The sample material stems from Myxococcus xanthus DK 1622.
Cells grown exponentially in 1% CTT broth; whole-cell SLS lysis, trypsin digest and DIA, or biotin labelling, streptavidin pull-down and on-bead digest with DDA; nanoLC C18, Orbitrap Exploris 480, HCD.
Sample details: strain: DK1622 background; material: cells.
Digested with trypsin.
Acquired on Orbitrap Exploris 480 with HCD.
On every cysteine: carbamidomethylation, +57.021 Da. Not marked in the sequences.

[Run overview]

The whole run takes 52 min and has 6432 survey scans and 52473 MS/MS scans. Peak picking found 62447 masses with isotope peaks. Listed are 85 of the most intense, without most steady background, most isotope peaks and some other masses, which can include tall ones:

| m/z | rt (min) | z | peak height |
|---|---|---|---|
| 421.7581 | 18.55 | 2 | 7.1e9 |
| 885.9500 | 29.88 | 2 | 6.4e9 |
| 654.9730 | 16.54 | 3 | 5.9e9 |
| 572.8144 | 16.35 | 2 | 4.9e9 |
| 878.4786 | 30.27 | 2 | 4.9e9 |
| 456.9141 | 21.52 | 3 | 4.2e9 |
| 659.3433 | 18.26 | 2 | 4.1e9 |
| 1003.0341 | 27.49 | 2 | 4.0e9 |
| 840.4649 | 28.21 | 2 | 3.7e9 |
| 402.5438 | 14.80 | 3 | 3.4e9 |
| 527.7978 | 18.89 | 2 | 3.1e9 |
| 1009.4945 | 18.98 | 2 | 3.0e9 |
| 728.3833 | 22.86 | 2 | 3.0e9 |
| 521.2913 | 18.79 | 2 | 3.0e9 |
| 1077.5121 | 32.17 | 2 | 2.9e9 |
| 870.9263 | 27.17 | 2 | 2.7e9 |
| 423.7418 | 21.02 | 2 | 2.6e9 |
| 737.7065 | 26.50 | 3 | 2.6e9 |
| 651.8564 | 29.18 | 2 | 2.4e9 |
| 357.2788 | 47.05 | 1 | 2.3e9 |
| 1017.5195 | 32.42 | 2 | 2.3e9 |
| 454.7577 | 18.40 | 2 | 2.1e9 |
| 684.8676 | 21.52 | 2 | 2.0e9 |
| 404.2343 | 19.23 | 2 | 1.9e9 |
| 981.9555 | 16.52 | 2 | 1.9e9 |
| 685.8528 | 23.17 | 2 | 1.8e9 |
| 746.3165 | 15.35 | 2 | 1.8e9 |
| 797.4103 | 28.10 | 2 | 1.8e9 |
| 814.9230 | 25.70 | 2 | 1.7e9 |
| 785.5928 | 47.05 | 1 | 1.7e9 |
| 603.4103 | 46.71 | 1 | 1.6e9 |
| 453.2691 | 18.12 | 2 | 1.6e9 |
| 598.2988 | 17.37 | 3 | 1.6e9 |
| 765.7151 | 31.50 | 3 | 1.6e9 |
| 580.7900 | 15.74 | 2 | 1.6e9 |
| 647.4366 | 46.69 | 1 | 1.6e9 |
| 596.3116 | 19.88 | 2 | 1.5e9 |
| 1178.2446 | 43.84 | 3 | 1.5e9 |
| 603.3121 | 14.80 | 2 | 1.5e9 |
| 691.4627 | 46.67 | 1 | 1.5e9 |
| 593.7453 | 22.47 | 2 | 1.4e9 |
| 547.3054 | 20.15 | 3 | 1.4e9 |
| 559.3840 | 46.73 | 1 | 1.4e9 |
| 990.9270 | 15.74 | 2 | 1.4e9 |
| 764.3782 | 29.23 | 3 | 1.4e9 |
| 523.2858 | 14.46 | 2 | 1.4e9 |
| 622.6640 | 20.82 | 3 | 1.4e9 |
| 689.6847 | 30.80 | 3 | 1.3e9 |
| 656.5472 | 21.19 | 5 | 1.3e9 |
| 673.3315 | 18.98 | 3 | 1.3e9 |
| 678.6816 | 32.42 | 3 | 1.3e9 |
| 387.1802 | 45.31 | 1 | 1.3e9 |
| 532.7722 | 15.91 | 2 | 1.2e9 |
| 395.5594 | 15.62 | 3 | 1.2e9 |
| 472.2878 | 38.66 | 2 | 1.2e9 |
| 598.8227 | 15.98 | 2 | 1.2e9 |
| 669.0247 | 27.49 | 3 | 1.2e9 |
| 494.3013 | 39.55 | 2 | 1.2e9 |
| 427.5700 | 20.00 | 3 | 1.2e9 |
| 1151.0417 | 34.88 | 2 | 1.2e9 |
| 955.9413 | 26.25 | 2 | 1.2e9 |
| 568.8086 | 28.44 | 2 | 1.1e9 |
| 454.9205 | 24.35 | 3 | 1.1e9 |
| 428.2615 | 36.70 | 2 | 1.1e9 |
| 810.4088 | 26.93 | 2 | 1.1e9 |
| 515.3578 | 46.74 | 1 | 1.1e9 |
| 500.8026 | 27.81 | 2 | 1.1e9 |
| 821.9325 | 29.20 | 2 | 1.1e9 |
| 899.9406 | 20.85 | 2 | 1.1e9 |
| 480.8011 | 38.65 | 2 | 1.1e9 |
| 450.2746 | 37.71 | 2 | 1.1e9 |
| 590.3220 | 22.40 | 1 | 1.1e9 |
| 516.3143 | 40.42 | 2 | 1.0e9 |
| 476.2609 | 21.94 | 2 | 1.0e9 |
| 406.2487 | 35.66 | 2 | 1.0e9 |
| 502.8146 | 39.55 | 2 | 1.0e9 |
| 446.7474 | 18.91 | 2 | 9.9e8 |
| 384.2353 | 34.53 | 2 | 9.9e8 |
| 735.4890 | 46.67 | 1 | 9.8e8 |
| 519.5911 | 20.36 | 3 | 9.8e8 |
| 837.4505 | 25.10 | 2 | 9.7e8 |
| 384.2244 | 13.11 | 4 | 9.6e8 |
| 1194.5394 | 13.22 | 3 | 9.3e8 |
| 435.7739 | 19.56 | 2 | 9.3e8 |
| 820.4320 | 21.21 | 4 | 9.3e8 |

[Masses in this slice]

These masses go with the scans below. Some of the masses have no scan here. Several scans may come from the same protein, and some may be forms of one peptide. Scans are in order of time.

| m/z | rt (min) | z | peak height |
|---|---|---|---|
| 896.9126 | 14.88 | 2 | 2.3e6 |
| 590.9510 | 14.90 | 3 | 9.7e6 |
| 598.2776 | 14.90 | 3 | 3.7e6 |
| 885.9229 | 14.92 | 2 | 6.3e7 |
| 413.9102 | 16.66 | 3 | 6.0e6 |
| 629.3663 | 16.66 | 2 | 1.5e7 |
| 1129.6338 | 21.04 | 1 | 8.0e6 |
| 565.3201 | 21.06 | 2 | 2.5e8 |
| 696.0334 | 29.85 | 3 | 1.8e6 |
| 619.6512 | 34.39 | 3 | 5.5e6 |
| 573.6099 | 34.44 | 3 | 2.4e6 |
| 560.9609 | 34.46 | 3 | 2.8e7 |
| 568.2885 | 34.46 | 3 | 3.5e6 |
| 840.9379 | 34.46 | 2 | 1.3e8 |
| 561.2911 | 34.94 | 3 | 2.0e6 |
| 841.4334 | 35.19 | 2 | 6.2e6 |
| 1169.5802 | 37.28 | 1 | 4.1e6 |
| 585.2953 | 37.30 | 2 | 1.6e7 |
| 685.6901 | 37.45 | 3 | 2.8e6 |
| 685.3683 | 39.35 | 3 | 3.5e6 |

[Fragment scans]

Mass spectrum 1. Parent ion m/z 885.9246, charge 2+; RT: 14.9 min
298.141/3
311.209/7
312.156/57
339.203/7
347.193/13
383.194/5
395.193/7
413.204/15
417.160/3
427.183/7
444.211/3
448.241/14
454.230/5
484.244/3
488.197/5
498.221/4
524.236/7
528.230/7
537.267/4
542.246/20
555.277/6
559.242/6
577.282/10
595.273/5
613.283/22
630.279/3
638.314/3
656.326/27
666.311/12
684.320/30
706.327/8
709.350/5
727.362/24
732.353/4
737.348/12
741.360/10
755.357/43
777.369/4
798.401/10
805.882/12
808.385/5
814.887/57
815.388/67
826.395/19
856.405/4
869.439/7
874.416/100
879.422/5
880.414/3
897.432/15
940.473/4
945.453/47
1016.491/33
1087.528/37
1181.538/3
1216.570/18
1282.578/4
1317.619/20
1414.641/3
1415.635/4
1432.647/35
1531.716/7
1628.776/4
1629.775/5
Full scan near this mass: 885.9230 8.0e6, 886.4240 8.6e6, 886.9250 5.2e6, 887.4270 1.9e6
Explained peaks:
internal-PAE 298.141
a4 311.209
internal-PVD 312.156
b4 339.203
y3 347.193
internal-APVD 383.194
internal-PVDT 413.204
internal-DTEA 417.160
internal-PAEE 427.183
y4 448.241
b5 454.230
internal-PAEET 528.230
b6-H2O 537.267
internal-PVDTE 542.246
b6 555.277
y5 577.282
internal-PVDTEA 613.283
a7 656.326
b7-H2O 666.311
b7 684.320
y6 706.327
a8 727.362
b8-H2O 737.348
b8 755.357
y7 777.369
a9 798.401
y16-H2O^2+ 805.882
b9-H2O 808.385
y16^2+ 814.887
y16^2+ M+1 815.388
b9 826.395
y8-H2O 856.405
a10 869.439
y8 874.416
b10-H2O 879.422
b10 897.432
y9 945.453
y10 1016.491
y11 1087.528
y12 1216.570
y13 1317.619
y14-H2O 1414.641
y14-H2O M+1 1415.635
y14 1432.647
y15 1531.716
y16 1628.776
y16 M+1 1629.775
Candidate peptides:
1. AAPVDTEAAAPAEETKAE: 0.99

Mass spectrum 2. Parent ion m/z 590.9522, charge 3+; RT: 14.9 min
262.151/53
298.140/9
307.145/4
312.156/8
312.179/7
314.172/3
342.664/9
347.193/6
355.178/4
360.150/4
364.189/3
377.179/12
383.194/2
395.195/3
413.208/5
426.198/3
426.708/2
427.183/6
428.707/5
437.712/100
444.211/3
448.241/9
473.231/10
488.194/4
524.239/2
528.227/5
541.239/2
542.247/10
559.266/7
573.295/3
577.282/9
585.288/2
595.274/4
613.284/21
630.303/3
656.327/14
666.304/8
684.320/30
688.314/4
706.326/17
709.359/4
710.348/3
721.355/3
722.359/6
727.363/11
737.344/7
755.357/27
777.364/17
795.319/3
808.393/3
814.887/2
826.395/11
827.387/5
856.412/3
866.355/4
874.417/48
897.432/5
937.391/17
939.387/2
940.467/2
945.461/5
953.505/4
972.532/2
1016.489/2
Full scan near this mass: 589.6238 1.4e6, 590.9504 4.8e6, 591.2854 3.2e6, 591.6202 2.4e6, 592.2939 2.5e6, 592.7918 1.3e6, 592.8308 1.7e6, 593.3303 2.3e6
Same neutral mass as scan 1, at another charge and at about the same time. The peaks in common include that scan's y4, y5, y6, y7, y8, y9, y10 and y16^2+.
Explained peaks:
internal-PAE 298.140
internal-PVD 312.156
y3 347.193
internal-APVD 383.194
internal-PAEE 427.183
y8-H2O^2+ 428.707
y8^2+ 437.712
y4 448.241
y9^2+ 473.231
internal-PAEET 528.227
internal-PVDTE 542.247
y5 577.282
internal-PVDTEA 613.284
a7 656.327
b7-H2O 666.304
b7 684.320
y6-H2O 688.314
y6 706.326
a8 727.363
b8-H2O 737.344
b8 755.357
y7 777.364
y16^2+ 814.887
b9 826.395
y8-H2O 856.412
y8 874.417
b10 897.432
y9 945.461
y10 1016.489
Candidate peptides:
1. AAPVDTEAAAPAEETKAE: 0.99

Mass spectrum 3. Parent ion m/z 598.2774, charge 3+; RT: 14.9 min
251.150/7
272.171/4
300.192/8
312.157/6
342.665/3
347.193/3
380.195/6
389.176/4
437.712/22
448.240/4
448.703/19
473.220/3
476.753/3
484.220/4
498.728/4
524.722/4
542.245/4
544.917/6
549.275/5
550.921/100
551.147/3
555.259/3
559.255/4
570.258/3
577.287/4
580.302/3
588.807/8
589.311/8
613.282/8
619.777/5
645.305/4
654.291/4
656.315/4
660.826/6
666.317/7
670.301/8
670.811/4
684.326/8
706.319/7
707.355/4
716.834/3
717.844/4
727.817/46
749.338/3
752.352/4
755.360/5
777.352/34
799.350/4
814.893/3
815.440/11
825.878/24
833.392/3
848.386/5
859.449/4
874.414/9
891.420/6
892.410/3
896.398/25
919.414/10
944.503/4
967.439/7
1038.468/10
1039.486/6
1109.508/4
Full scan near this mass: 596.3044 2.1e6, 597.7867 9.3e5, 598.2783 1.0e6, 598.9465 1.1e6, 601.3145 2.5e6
Against scan 2, this peptide measures about 21.98 Da heavier. The peaks in common include scan 2's b7, b8, y3, y4 and y5. Moved by the same mass, divided by the ion's charge: that scan's y7 to 799.350, y8 to 896.398, y8^2+ to 448.703, y9 to 967.439, y9^2+ to 484.220.
Explained peaks:
internal-PVD 312.157
y3 347.193
y4 448.240
y8^2+ 448.703
y9^2+ 484.220
internal-PVDTE 542.245
y16^3+ 550.921
y11^2+ 555.259
y5 577.287
internal-PVDTEA 613.282
y12^2+ 619.777
b7-H2O 666.317
y13^2+ 670.301
b7 684.326
y14^2+ 727.817
b8 755.360
y15^2+ 777.352
y7 799.350
y16^2+ 825.878
y8 896.398
y9 967.439
y10 1038.468
y11 1109.508
Candidate peptides:
1. AAPVDTEAAAPAEETKAE and a sodium ion in place of a proton (+21.982 Da), position not fixed by the fragments: 0.90

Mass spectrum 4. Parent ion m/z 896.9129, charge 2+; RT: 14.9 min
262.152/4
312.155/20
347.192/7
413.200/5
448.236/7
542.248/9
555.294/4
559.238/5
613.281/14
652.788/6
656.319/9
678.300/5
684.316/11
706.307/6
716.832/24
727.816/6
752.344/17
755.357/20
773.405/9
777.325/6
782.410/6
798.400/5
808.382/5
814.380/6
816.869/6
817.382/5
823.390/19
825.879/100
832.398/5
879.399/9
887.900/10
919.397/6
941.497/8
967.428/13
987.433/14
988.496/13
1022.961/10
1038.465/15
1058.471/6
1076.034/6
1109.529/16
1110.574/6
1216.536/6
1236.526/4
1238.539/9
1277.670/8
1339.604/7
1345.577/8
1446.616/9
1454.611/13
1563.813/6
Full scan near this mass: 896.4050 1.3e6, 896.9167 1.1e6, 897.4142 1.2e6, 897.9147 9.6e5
Same neutral mass as scan 3, in a different charge state and at about the same time. Shared peaks include that scan's b8, y3, y4, y9, y10, y11, y14^2+ and y16^2+.
Explained peaks:
internal-PVD 312.155
y3 347.192
internal-PVDT 413.200
y4 448.236
internal-PVDTEA 613.281
a7 656.319
internal-PAE[+21.9819]ETK 678.300
b7 684.316
y14^2+ 727.816
b8 755.357
b9-H2O 808.382
b17-H2O^2+ 814.380
y16-H2O^2+ 816.869
b17^2+ 823.390
y16^2+ 825.879
b10-H2O 879.399
prec-H2O^2+ 887.900
y9 967.428
y10 1038.465
y11 1109.529
b13 1216.536
y12 1238.539
y13 1339.604
b14 1345.577
b15 1446.616
y14 1454.611
Candidate peptides:
1. AAPVDTEAAAPAEETKAE + a sodium ion in place of a proton (+21.982 Da) (site open): 0.90

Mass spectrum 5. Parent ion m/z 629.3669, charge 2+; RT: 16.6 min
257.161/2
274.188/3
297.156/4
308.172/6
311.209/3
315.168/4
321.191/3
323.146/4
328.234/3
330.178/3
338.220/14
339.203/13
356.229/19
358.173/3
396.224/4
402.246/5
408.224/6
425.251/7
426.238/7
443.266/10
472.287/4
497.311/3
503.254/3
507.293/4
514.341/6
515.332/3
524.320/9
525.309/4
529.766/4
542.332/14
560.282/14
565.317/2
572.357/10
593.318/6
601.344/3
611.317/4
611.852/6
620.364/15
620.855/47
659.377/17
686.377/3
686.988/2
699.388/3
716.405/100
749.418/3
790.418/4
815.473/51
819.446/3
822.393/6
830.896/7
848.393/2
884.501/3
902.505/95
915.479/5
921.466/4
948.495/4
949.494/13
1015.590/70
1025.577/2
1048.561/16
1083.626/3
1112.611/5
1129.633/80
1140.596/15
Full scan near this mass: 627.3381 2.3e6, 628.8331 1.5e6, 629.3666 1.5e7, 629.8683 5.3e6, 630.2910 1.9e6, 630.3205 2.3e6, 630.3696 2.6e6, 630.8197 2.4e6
Explained peaks:
y2-NH3 257.161
y2 274.188
internal-NLS-H2O 297.156
internal-NLS 315.168
y6-H2O^2+ 321.191
a3 328.234
b3-H2O 338.220
b3-NH3 339.203
b3 356.229
y3 402.246
b4-H2O 425.251
b4-NH3 426.238
b4 443.266
y4 515.332
b5-H2O 524.320
b5-NH3 525.309
b5 542.332
y11^2+ 565.317
y5 572.357
prec-H2O^2+ 620.364
prec-NH3^2+ 620.855
y6 659.377
b7 686.377
y7-NH3 699.388
y7 716.405
y8 815.473
y9-H2O 884.501
y9 902.505
y10 1015.590
b11 1083.626
y11-NH3 1112.611
y11 1129.633
Candidate peptides:
1. KNLSVGSGLQVR: 0.99
Likely also present: AHVEAFVNAAAR, charge 2, m/z 628.33; its peaks: b3 308.172, y6 601.344, y8 819.446, y9 948.495

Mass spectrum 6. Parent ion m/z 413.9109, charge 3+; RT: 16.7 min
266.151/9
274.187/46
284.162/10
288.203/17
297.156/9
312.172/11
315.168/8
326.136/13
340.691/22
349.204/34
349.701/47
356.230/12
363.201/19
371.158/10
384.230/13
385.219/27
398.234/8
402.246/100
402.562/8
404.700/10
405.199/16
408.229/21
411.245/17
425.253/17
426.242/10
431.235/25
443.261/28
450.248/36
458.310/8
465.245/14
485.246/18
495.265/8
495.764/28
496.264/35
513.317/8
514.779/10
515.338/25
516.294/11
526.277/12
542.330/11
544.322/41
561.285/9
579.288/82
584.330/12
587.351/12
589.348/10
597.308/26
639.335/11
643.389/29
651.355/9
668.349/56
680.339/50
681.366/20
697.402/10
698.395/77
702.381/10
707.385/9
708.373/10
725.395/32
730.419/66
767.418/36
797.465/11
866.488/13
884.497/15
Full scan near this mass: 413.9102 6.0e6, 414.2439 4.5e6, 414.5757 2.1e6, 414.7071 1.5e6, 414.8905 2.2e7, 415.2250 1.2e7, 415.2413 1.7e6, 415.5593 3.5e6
Against scan 5, the neutral mass is about 18.01 Da lighter. The peaks in common include that scan's b3, b4, b5, y2 and y3. Moved by the same mass: that scan's y7 to 698.395, y8 to 797.465, y9 to 884.497.
Explained peaks:
y2 274.187
internal-GS[-18.0106]GL 297.156
internal-NLS 315.168
y7^2+ 349.701
b3 356.230
b8^2+ 363.201
y3-NH3 385.219
y3 402.246
b4-H2O 425.253
b4 443.261
b5 542.330
y7-NH3 681.366
a8 697.402
y7 698.395
b8-H2O 707.385
b8-NH3 708.373
b8 725.395
y8 797.465
y9-H2O 866.488
y9 884.497
Candidate peptides:
1. KNLSVGS[-18.0106]GLQVR: 0.85
2. something else: 0.15

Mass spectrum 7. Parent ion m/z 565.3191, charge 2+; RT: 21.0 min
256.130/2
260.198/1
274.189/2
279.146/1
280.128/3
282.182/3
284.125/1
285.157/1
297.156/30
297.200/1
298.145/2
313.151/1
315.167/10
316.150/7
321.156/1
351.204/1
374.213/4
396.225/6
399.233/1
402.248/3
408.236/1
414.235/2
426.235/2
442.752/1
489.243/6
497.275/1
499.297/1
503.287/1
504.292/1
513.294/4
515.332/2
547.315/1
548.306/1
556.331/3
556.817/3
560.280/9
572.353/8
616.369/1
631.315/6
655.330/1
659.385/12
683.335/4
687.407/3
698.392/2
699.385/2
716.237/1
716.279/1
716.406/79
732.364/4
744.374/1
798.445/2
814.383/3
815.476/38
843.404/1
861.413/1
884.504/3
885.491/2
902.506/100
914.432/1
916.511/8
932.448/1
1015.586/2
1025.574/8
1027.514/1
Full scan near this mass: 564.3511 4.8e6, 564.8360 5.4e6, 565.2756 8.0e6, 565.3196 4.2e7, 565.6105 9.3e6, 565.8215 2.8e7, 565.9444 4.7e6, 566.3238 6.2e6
Compared with scan 5, this peptide measures about 128.10 Da lighter. Recurring here: scan 5's y3, y4, y5, y6, y7, y8, y9 and y10. Moved by the same mass: scan 5's b4 to 315.167 (b3 here), b5 to 414.235 (b4 here).
Explained peaks:
y2 274.189
b3-H2O 297.156
b3 315.167
b4-H2O 396.225
y8-H2O^2+ 399.233
y3 402.248
b4 414.235
y9-H2O^2+ 442.752
y10-H2O^2+ 499.297
y4 515.332
y5 572.353
y6 659.385
y7-H2O 698.392
y7-NH3 699.385
y7 716.406
y8-NH3 798.445
y8 815.476
y9-H2O 884.504
y9 902.506
y10 1015.586
Candidate peptides:
1. NLSVGSGLQVR: 0.99
Likely also present: GAGYQTALAETAADAQR, charge 3, m/z 565.28; its peaks: y3 374.213, y4 489.243, y5 560.280, y6 631.315, y7 732.364, y8 861.413, y9 932.448

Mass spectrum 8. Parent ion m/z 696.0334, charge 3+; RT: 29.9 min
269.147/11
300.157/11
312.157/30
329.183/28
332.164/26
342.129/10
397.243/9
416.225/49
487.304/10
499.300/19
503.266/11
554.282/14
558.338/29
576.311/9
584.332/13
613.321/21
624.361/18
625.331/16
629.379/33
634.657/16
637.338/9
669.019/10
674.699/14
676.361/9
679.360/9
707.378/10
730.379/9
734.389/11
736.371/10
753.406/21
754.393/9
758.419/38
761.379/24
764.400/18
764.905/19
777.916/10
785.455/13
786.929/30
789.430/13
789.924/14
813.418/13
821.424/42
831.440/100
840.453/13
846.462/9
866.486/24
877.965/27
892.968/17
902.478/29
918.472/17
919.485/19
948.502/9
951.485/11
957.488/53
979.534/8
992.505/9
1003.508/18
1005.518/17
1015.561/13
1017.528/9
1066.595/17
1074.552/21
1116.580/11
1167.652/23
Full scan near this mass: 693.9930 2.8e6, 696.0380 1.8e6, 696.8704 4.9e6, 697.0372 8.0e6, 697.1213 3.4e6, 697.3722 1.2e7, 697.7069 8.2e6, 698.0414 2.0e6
Explained peaks:
b3 332.164
y4 487.304
y10^2+ 584.332
y5 624.361
y16^3+ 634.657
prec-CH4SO^3+ 674.699
y12^2+ 707.378
y6-NH3 736.371
y6 753.406
y13^2+ 764.400
y13^2+ M+1 764.905
y14-CH4SO^2+ 789.430
y14-CH4SO^2+ M+1 789.924
y14^2+ 821.424
y7 866.486
y15^2+ 877.965
y16-CH4SO^2+ 919.485
y16^2+ 951.485
y9 1066.595
y10 1167.652
Candidate peptides:
1. LAM[+15.9949]LNNM[+15.9949]VTSLLEHQAIR: 0.99

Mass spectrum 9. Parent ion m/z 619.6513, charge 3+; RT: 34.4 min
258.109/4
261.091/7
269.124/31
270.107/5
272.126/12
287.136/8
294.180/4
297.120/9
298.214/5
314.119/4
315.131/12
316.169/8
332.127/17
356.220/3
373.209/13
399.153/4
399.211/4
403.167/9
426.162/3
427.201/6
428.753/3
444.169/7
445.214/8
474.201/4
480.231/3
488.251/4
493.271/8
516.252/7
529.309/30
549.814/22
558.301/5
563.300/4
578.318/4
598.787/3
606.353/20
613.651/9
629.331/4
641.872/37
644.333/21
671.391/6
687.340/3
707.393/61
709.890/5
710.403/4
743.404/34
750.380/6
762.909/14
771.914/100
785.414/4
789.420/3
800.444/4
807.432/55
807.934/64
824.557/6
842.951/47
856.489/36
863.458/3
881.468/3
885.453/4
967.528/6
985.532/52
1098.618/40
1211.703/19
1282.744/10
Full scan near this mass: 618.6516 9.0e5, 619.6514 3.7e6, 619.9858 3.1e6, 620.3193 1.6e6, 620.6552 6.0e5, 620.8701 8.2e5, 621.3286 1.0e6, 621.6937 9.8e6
Explained peaks:
internal-DAA 258.109
internal-EM 261.091
internal-AAE 272.126
a4 287.136
b4-H2O 297.120
internal-ALL 298.214
internal-AEM-H2O 314.119
b4 315.131
internal-MAL 316.169
internal-AEM 332.127
internal-LLE 356.220
y3 373.209
internal-AAEM 403.167
b5-H2O 426.162
y7^2+ 428.753
b5 444.169
internal-EMAL 445.214
y8^2+ 493.271
y4 529.309
y9^2+ 549.814
y10^2+ 606.353
prec-H2O^3+ 613.651
y11^2+ 641.872
y5 644.333
y12^2+ 707.393
y6 743.404
y13-H2O^2+ 762.909
y13^2+ 771.914
y14^2+ 807.432
y14^2+ M+1 807.934
y15^2+ 842.951
y7 856.489
y8-H2O 967.528
y8 985.532
y9 1098.618
y10 1211.703
y11 1282.744
Candidate peptides:
1. GDAAEMALLELVDRPEK: 0.99

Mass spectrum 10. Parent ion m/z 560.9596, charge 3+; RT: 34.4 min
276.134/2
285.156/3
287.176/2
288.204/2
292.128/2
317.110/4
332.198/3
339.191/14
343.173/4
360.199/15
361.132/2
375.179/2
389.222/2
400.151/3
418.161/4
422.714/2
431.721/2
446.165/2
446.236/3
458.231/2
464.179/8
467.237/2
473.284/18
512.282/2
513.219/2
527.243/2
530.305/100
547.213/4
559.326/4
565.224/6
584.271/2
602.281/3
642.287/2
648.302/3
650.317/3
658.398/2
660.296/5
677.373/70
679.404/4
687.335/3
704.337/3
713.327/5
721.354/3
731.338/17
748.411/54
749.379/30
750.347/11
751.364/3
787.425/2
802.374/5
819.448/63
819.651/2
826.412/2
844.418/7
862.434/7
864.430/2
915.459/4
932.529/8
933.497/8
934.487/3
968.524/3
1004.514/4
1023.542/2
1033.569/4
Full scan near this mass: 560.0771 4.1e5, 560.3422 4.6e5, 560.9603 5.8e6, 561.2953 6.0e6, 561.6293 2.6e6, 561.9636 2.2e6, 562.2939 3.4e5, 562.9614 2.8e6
Explained peaks:
internal-AFG 276.134
internal-GLN 285.156
internal-FGS 292.128
internal-GSGD 317.110
b3 332.198
y6^2+ 339.191
y3-NH3 343.173
y3 360.199
b4 389.222
y4 473.284
y5 530.305
b7 648.302
y6 677.373
b8-H2O 731.338
y7 748.411
y8 819.448
b9-H2O 844.418
b9 862.434
b10-H2O 915.459
y9 932.529
b11 1004.514
Candidate peptides:
1. ALFGSGDTIAAFGLNAR: 0.99

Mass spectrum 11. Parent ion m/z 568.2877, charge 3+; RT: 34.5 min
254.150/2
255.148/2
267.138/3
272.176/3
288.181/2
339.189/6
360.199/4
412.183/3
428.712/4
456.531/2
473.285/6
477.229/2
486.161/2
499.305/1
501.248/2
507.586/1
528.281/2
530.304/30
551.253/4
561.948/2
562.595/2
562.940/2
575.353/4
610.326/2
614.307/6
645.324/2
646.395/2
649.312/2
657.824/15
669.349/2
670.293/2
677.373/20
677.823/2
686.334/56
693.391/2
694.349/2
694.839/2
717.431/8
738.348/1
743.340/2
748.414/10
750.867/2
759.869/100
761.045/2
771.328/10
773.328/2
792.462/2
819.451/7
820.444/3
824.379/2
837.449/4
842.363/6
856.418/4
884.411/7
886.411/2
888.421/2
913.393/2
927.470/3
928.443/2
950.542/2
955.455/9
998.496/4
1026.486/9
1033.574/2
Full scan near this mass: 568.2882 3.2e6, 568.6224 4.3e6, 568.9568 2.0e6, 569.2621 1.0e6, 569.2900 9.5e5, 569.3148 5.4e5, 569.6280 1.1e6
Relative to scan 10, this peptide measures about 21.98 Da heavier. Recurring here: that scan's y3, y4, y5, y6, y6^2+, y7 and y8. Shifted by that mass: scan 10's b9 to 884.411, b11 to 1026.486.
Explained peaks:
y6^2+ 339.189
y3 360.199
y4 473.285
y5 530.304
y12^2+ 614.307
y13-NH3^2+ 649.312
y13^2+ 657.824
y6 677.373
y14-NH3^2+ 677.823
y14^2+ 686.334
y7 748.414
y15-H2O^2+ 750.867
y15^2+ 759.869
b8 771.328
y8 819.451
a9 856.418
b9 884.411
b10 955.455
a11 998.496
b11 1026.486
y10 1033.574
Candidate peptides:
1. ALFGSGDTIAAFGLNAR, carrying a sodium ion in place of a proton (+21.982 Da) at an undetermined site: 0.90

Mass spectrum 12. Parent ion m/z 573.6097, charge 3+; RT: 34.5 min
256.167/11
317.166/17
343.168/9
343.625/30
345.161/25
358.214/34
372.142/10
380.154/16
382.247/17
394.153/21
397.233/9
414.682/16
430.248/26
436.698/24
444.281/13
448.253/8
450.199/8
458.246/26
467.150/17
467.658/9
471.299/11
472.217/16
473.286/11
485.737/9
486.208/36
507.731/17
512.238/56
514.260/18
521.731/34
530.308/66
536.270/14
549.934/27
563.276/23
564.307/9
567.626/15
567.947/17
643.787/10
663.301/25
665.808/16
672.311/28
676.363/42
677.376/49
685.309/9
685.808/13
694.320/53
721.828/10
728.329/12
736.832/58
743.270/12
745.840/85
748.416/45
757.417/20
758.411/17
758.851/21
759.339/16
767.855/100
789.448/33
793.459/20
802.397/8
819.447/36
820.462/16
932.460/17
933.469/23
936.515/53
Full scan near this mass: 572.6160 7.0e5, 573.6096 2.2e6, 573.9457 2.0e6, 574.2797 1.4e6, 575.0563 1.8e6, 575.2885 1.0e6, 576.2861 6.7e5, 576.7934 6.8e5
Explained peaks: -
Candidate peptides: no reliable match

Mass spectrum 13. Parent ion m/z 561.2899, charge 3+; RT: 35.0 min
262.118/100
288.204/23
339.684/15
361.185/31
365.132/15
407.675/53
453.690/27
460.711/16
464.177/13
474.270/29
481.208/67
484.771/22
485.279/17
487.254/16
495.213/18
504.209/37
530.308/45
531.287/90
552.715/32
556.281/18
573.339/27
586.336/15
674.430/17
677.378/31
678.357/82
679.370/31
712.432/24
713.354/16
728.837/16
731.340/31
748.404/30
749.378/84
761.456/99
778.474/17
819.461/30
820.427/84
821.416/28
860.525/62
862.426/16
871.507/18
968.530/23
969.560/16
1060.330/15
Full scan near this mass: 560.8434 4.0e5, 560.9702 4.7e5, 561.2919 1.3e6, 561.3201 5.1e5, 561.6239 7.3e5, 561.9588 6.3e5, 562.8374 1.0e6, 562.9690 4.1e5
Against scan 10, this peptide measures about 0.99 Da heavier. Shared peaks include scan 10's b9. Moved by the same mass, divided by the ion's charge: scan 10's y3 to 361.185, y4 to 474.270, y5 to 531.287, y6 to 678.357, y6^2+ to 339.684.
Explained peaks:
y6^2+ 339.684
y3 361.185
y4 474.270
y5 531.287
y6 678.357
b8-H2O 731.340
y15^2+ 749.378
y8 820.427
b9 862.426
Candidate peptides:
1. ALFGSGDTIAAFGLN[+0.9840]AR: 0.85
2. something else: 0.15

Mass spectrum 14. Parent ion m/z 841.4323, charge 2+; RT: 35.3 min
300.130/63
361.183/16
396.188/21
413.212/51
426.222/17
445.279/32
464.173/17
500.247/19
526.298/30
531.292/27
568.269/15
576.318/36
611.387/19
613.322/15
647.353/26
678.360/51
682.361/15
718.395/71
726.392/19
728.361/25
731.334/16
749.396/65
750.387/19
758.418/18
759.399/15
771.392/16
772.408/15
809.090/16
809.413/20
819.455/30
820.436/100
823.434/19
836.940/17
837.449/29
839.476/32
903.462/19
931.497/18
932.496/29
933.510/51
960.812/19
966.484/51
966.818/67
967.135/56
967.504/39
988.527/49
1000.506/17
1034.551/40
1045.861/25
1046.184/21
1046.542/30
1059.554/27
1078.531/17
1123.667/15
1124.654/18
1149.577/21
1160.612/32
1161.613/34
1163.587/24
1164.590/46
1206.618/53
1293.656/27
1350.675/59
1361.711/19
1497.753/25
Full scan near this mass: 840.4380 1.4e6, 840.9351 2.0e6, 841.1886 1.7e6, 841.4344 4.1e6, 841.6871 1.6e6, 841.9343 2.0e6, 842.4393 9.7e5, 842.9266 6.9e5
Same neutral mass as scan 13, in a different charge state and at about the same time. Recurring here: scan 13's y3, y5, y6 and y8.
Explained peaks:
y3 361.183
y5 531.292
y6 678.360
b8-H2O 731.334
y7 749.396
y8 820.436
y9 933.510
y10 1034.551
y11 1149.577
y12 1206.618
y13 1293.656
y14 1350.675
y15 1497.753
Candidate peptides:
1. ALFGSGDTIAAFGLN[+0.9840]AR: 0.95

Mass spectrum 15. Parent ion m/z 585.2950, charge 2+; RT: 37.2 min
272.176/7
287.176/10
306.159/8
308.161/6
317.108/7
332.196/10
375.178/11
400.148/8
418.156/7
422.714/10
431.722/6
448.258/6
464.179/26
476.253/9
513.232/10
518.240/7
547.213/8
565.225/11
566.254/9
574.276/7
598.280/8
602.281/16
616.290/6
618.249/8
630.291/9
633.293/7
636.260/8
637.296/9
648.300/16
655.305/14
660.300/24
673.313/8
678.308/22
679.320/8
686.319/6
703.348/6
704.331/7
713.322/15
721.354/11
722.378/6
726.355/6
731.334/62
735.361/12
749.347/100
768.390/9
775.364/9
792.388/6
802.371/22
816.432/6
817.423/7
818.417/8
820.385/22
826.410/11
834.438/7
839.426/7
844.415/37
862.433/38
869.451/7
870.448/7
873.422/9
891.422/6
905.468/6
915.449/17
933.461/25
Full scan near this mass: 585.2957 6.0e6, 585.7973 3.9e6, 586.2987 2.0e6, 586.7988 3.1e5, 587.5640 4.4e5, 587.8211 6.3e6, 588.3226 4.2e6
Against scan 10, the neutral mass is about 511.28 Da lighter. Recurring here: that scan's b3, b7 and b9. Moved by the same mass: scan 10's y8 to 308.161 (y3 here).
Explained peaks:
y3 308.161
internal-GSGD 317.108
b3 332.196
a5 448.258
b5 476.253
b7-H2O 630.291
b7 648.300
a8 721.354
b8-H2O 731.334
b8 749.347
y9-H2O 820.385
a9 834.438
b9-H2O 844.415
b9 862.433
b10-H2O 915.449
b10 933.461
Candidate peptides:
1. ALFGSGDTIAAF: 0.99

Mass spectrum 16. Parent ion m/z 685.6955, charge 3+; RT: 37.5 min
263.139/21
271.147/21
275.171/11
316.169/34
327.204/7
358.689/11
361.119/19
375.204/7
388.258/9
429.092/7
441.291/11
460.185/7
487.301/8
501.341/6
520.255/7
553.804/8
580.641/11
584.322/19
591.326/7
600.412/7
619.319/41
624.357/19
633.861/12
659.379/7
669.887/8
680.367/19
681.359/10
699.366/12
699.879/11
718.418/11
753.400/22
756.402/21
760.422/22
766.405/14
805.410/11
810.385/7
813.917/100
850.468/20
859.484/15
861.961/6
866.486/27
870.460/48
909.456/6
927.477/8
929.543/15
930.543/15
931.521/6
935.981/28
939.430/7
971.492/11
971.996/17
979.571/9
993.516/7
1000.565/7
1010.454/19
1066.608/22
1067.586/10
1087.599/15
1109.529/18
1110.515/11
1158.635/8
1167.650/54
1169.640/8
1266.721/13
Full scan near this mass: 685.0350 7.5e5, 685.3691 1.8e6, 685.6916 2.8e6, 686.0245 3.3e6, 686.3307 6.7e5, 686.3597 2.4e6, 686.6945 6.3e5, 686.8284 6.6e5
Compared with scan 8, this peptide measures about 31.01 Da lighter. Shared peaks include that scan's y4, y5, y6, y7, y9, y10 and y10^2+. Shifted by that mass, divided by the ion's charge: scan 8's y16^2+ to 935.981.
Explained peaks:
b3 316.169
internal-N[+0.9840]NM 361.119
internal-N[+0.9840]NMV 460.185
y4 487.301
y15^3+ 580.641
y10^2+ 584.322
y5 624.357
y11^2+ 633.861
y6 753.400
y13^2+ 756.402
y14-NH3^2+ 805.410
y14^2+ 813.917
y7 866.486
y15^2+ 870.460
y16-NH3^2+ 927.477
y16^2+ 935.981
y17^2+ 971.492
y17^2+ M+1 971.996
y8 979.571
y9 1066.608
y10 1167.650
y11 1266.721
Candidate peptides:
1. LAMLN[+0.9840]NMVTSLLEHQAIR: 0.95

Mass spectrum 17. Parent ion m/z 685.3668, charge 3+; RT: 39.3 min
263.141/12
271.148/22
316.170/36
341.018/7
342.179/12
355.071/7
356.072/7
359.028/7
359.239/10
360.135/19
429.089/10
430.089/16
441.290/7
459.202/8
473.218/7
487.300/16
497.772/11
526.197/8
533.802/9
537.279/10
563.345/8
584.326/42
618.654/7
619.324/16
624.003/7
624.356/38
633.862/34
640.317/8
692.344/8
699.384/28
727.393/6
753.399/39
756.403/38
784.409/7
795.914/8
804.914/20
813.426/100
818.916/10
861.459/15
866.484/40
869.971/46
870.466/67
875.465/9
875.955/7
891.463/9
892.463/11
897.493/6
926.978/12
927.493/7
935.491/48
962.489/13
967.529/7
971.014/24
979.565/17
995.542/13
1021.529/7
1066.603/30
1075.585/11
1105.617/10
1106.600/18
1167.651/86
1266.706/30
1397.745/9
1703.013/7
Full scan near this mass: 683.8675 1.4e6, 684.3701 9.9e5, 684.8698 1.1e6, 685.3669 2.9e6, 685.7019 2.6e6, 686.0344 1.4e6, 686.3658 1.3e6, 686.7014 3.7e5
Against scan 16, the neutral mass is about 0.99 Da lighter. The peaks in common include that scan's y7, y8, y9, y10, y10^2+, y11, y11^2+ and y13^2+. Shifted by that mass, divided by the ion's charge: that scan's y14^2+ to 813.426, y15^2+ to 869.971, y16^2+ to 935.491, y17^2+ to 971.014.
Explained peaks:
b3 316.170
internal-LNN 342.179
y3 359.239
internal-NNM 360.135
internal-NNMV 459.202
internal-MLNN 473.218
y4 487.300
y9^2+ 533.802
y10^2+ 584.326
y5 624.356
y11^2+ 633.862
b6-NH3 640.317
y12^2+ 699.384
y6 753.399
y13^2+ 756.403
b14^2+ 784.409
y14-NH3^2+ 804.914
y14^2+ 813.426
y15-NH3^2+ 861.459
y7 866.484
y15^2+ 869.971
y15^2+ M+1 870.466
y16-NH3^2+ 926.978
y16^2+ 935.491
y17-NH3^2+ 962.489
y17^2+ 971.014
y8 979.565
y9 1066.603
y10 1167.651
y11 1266.706
y12 1397.745
Candidate peptides:
1. LAMLNNMVTSLLEHQAIR: 0.99

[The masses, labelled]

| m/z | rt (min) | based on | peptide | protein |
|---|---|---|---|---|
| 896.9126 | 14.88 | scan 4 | AAPVDTEAAAPAEETKAE, carrying a sodium ion in place of a proton (+21.982 Da) at an undetermined site | rplQ |
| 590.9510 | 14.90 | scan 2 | AAPVDTEAAAPAEETKAE | rplQ |
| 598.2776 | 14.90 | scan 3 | AAPVDTEAAAPAEETKAE, carrying a sodium ion in place of a proton (+21.982 Da) at an undetermined site | rplQ |
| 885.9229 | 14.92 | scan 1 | AAPVDTEAAAPAEETKAE | rplQ |
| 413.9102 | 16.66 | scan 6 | KNLSVGS[-18.0106]GLQVR | Outer membrane protein beta-barrel domain-containing protein (Q1CVR0) |
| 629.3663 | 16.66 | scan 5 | KNLSVGSGLQVR | Outer membrane protein beta-barrel domain-containing protein (Q1CVR0) |
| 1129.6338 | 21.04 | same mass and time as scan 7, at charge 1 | NLSVGSGLQVR | Outer membrane protein beta-barrel domain-containing protein (Q1CVR0) |
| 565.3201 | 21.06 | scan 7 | NLSVGSGLQVR | Outer membrane protein beta-barrel domain-containing protein (Q1CVR0) |
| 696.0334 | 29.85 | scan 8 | LAM[+15.9949]LNNM[+15.9949]VTSLLEHQAIR | rplQ |
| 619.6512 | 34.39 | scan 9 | GDAAEMALLELVDRPEK | rplQ |
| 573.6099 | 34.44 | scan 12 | unknown | - |
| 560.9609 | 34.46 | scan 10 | ALFGSGDTIAAFGLNAR | Outer membrane protein beta-barrel domain-containing protein (Q1CVR0) |
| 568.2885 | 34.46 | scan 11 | ALFGSGDTIAAFGLNAR and a sodium ion in place of a proton (+21.982 Da), position not fixed by the fragments | Outer membrane protein beta-barrel domain-containing protein (Q1CVR0) |
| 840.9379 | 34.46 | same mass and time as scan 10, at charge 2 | ALFGSGDTIAAFGLNAR | Outer membrane protein beta-barrel domain-containing protein (Q1CVR0) |
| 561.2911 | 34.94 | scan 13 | ALFGSGDTIAAFGLN[+0.9840]AR | Outer membrane protein beta-barrel domain-containing protein (Q1CVR0) |
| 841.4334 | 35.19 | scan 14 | ALFGSGDTIAAFGLN[+0.9840]AR | Outer membrane protein beta-barrel domain-containing protein (Q1CVR0) |
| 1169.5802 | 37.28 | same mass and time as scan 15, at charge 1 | ALFGSGDTIAAF | Outer membrane protein beta-barrel domain-containing protein (Q1CVR0) |
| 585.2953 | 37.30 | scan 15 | ALFGSGDTIAAF | Outer membrane protein beta-barrel domain-containing protein (Q1CVR0) |
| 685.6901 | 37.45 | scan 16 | LAMLN[+0.9840]NMVTSLLEHQAIR | rplQ |
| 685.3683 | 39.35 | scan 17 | LAMLNNMVTSLLEHQAIR | rplQ |

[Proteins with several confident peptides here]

- Scans 1, 2, 3, 4, 8, 9, 16 and 17: 3 peptides of Large ribosomal subunit protein bL17 (rplQ, Q1D747). These scans cover residues 18-35 and 105-139 of its 139 residues.
- Scans 5, 6, 7, 10, 11, 13, 14 and 15: 4 peptides of Outer membrane protein beta-barrel domain-containing protein (MXAN_7407, Q1CVR0). These scans cover residues 92-120 of its 207 residues.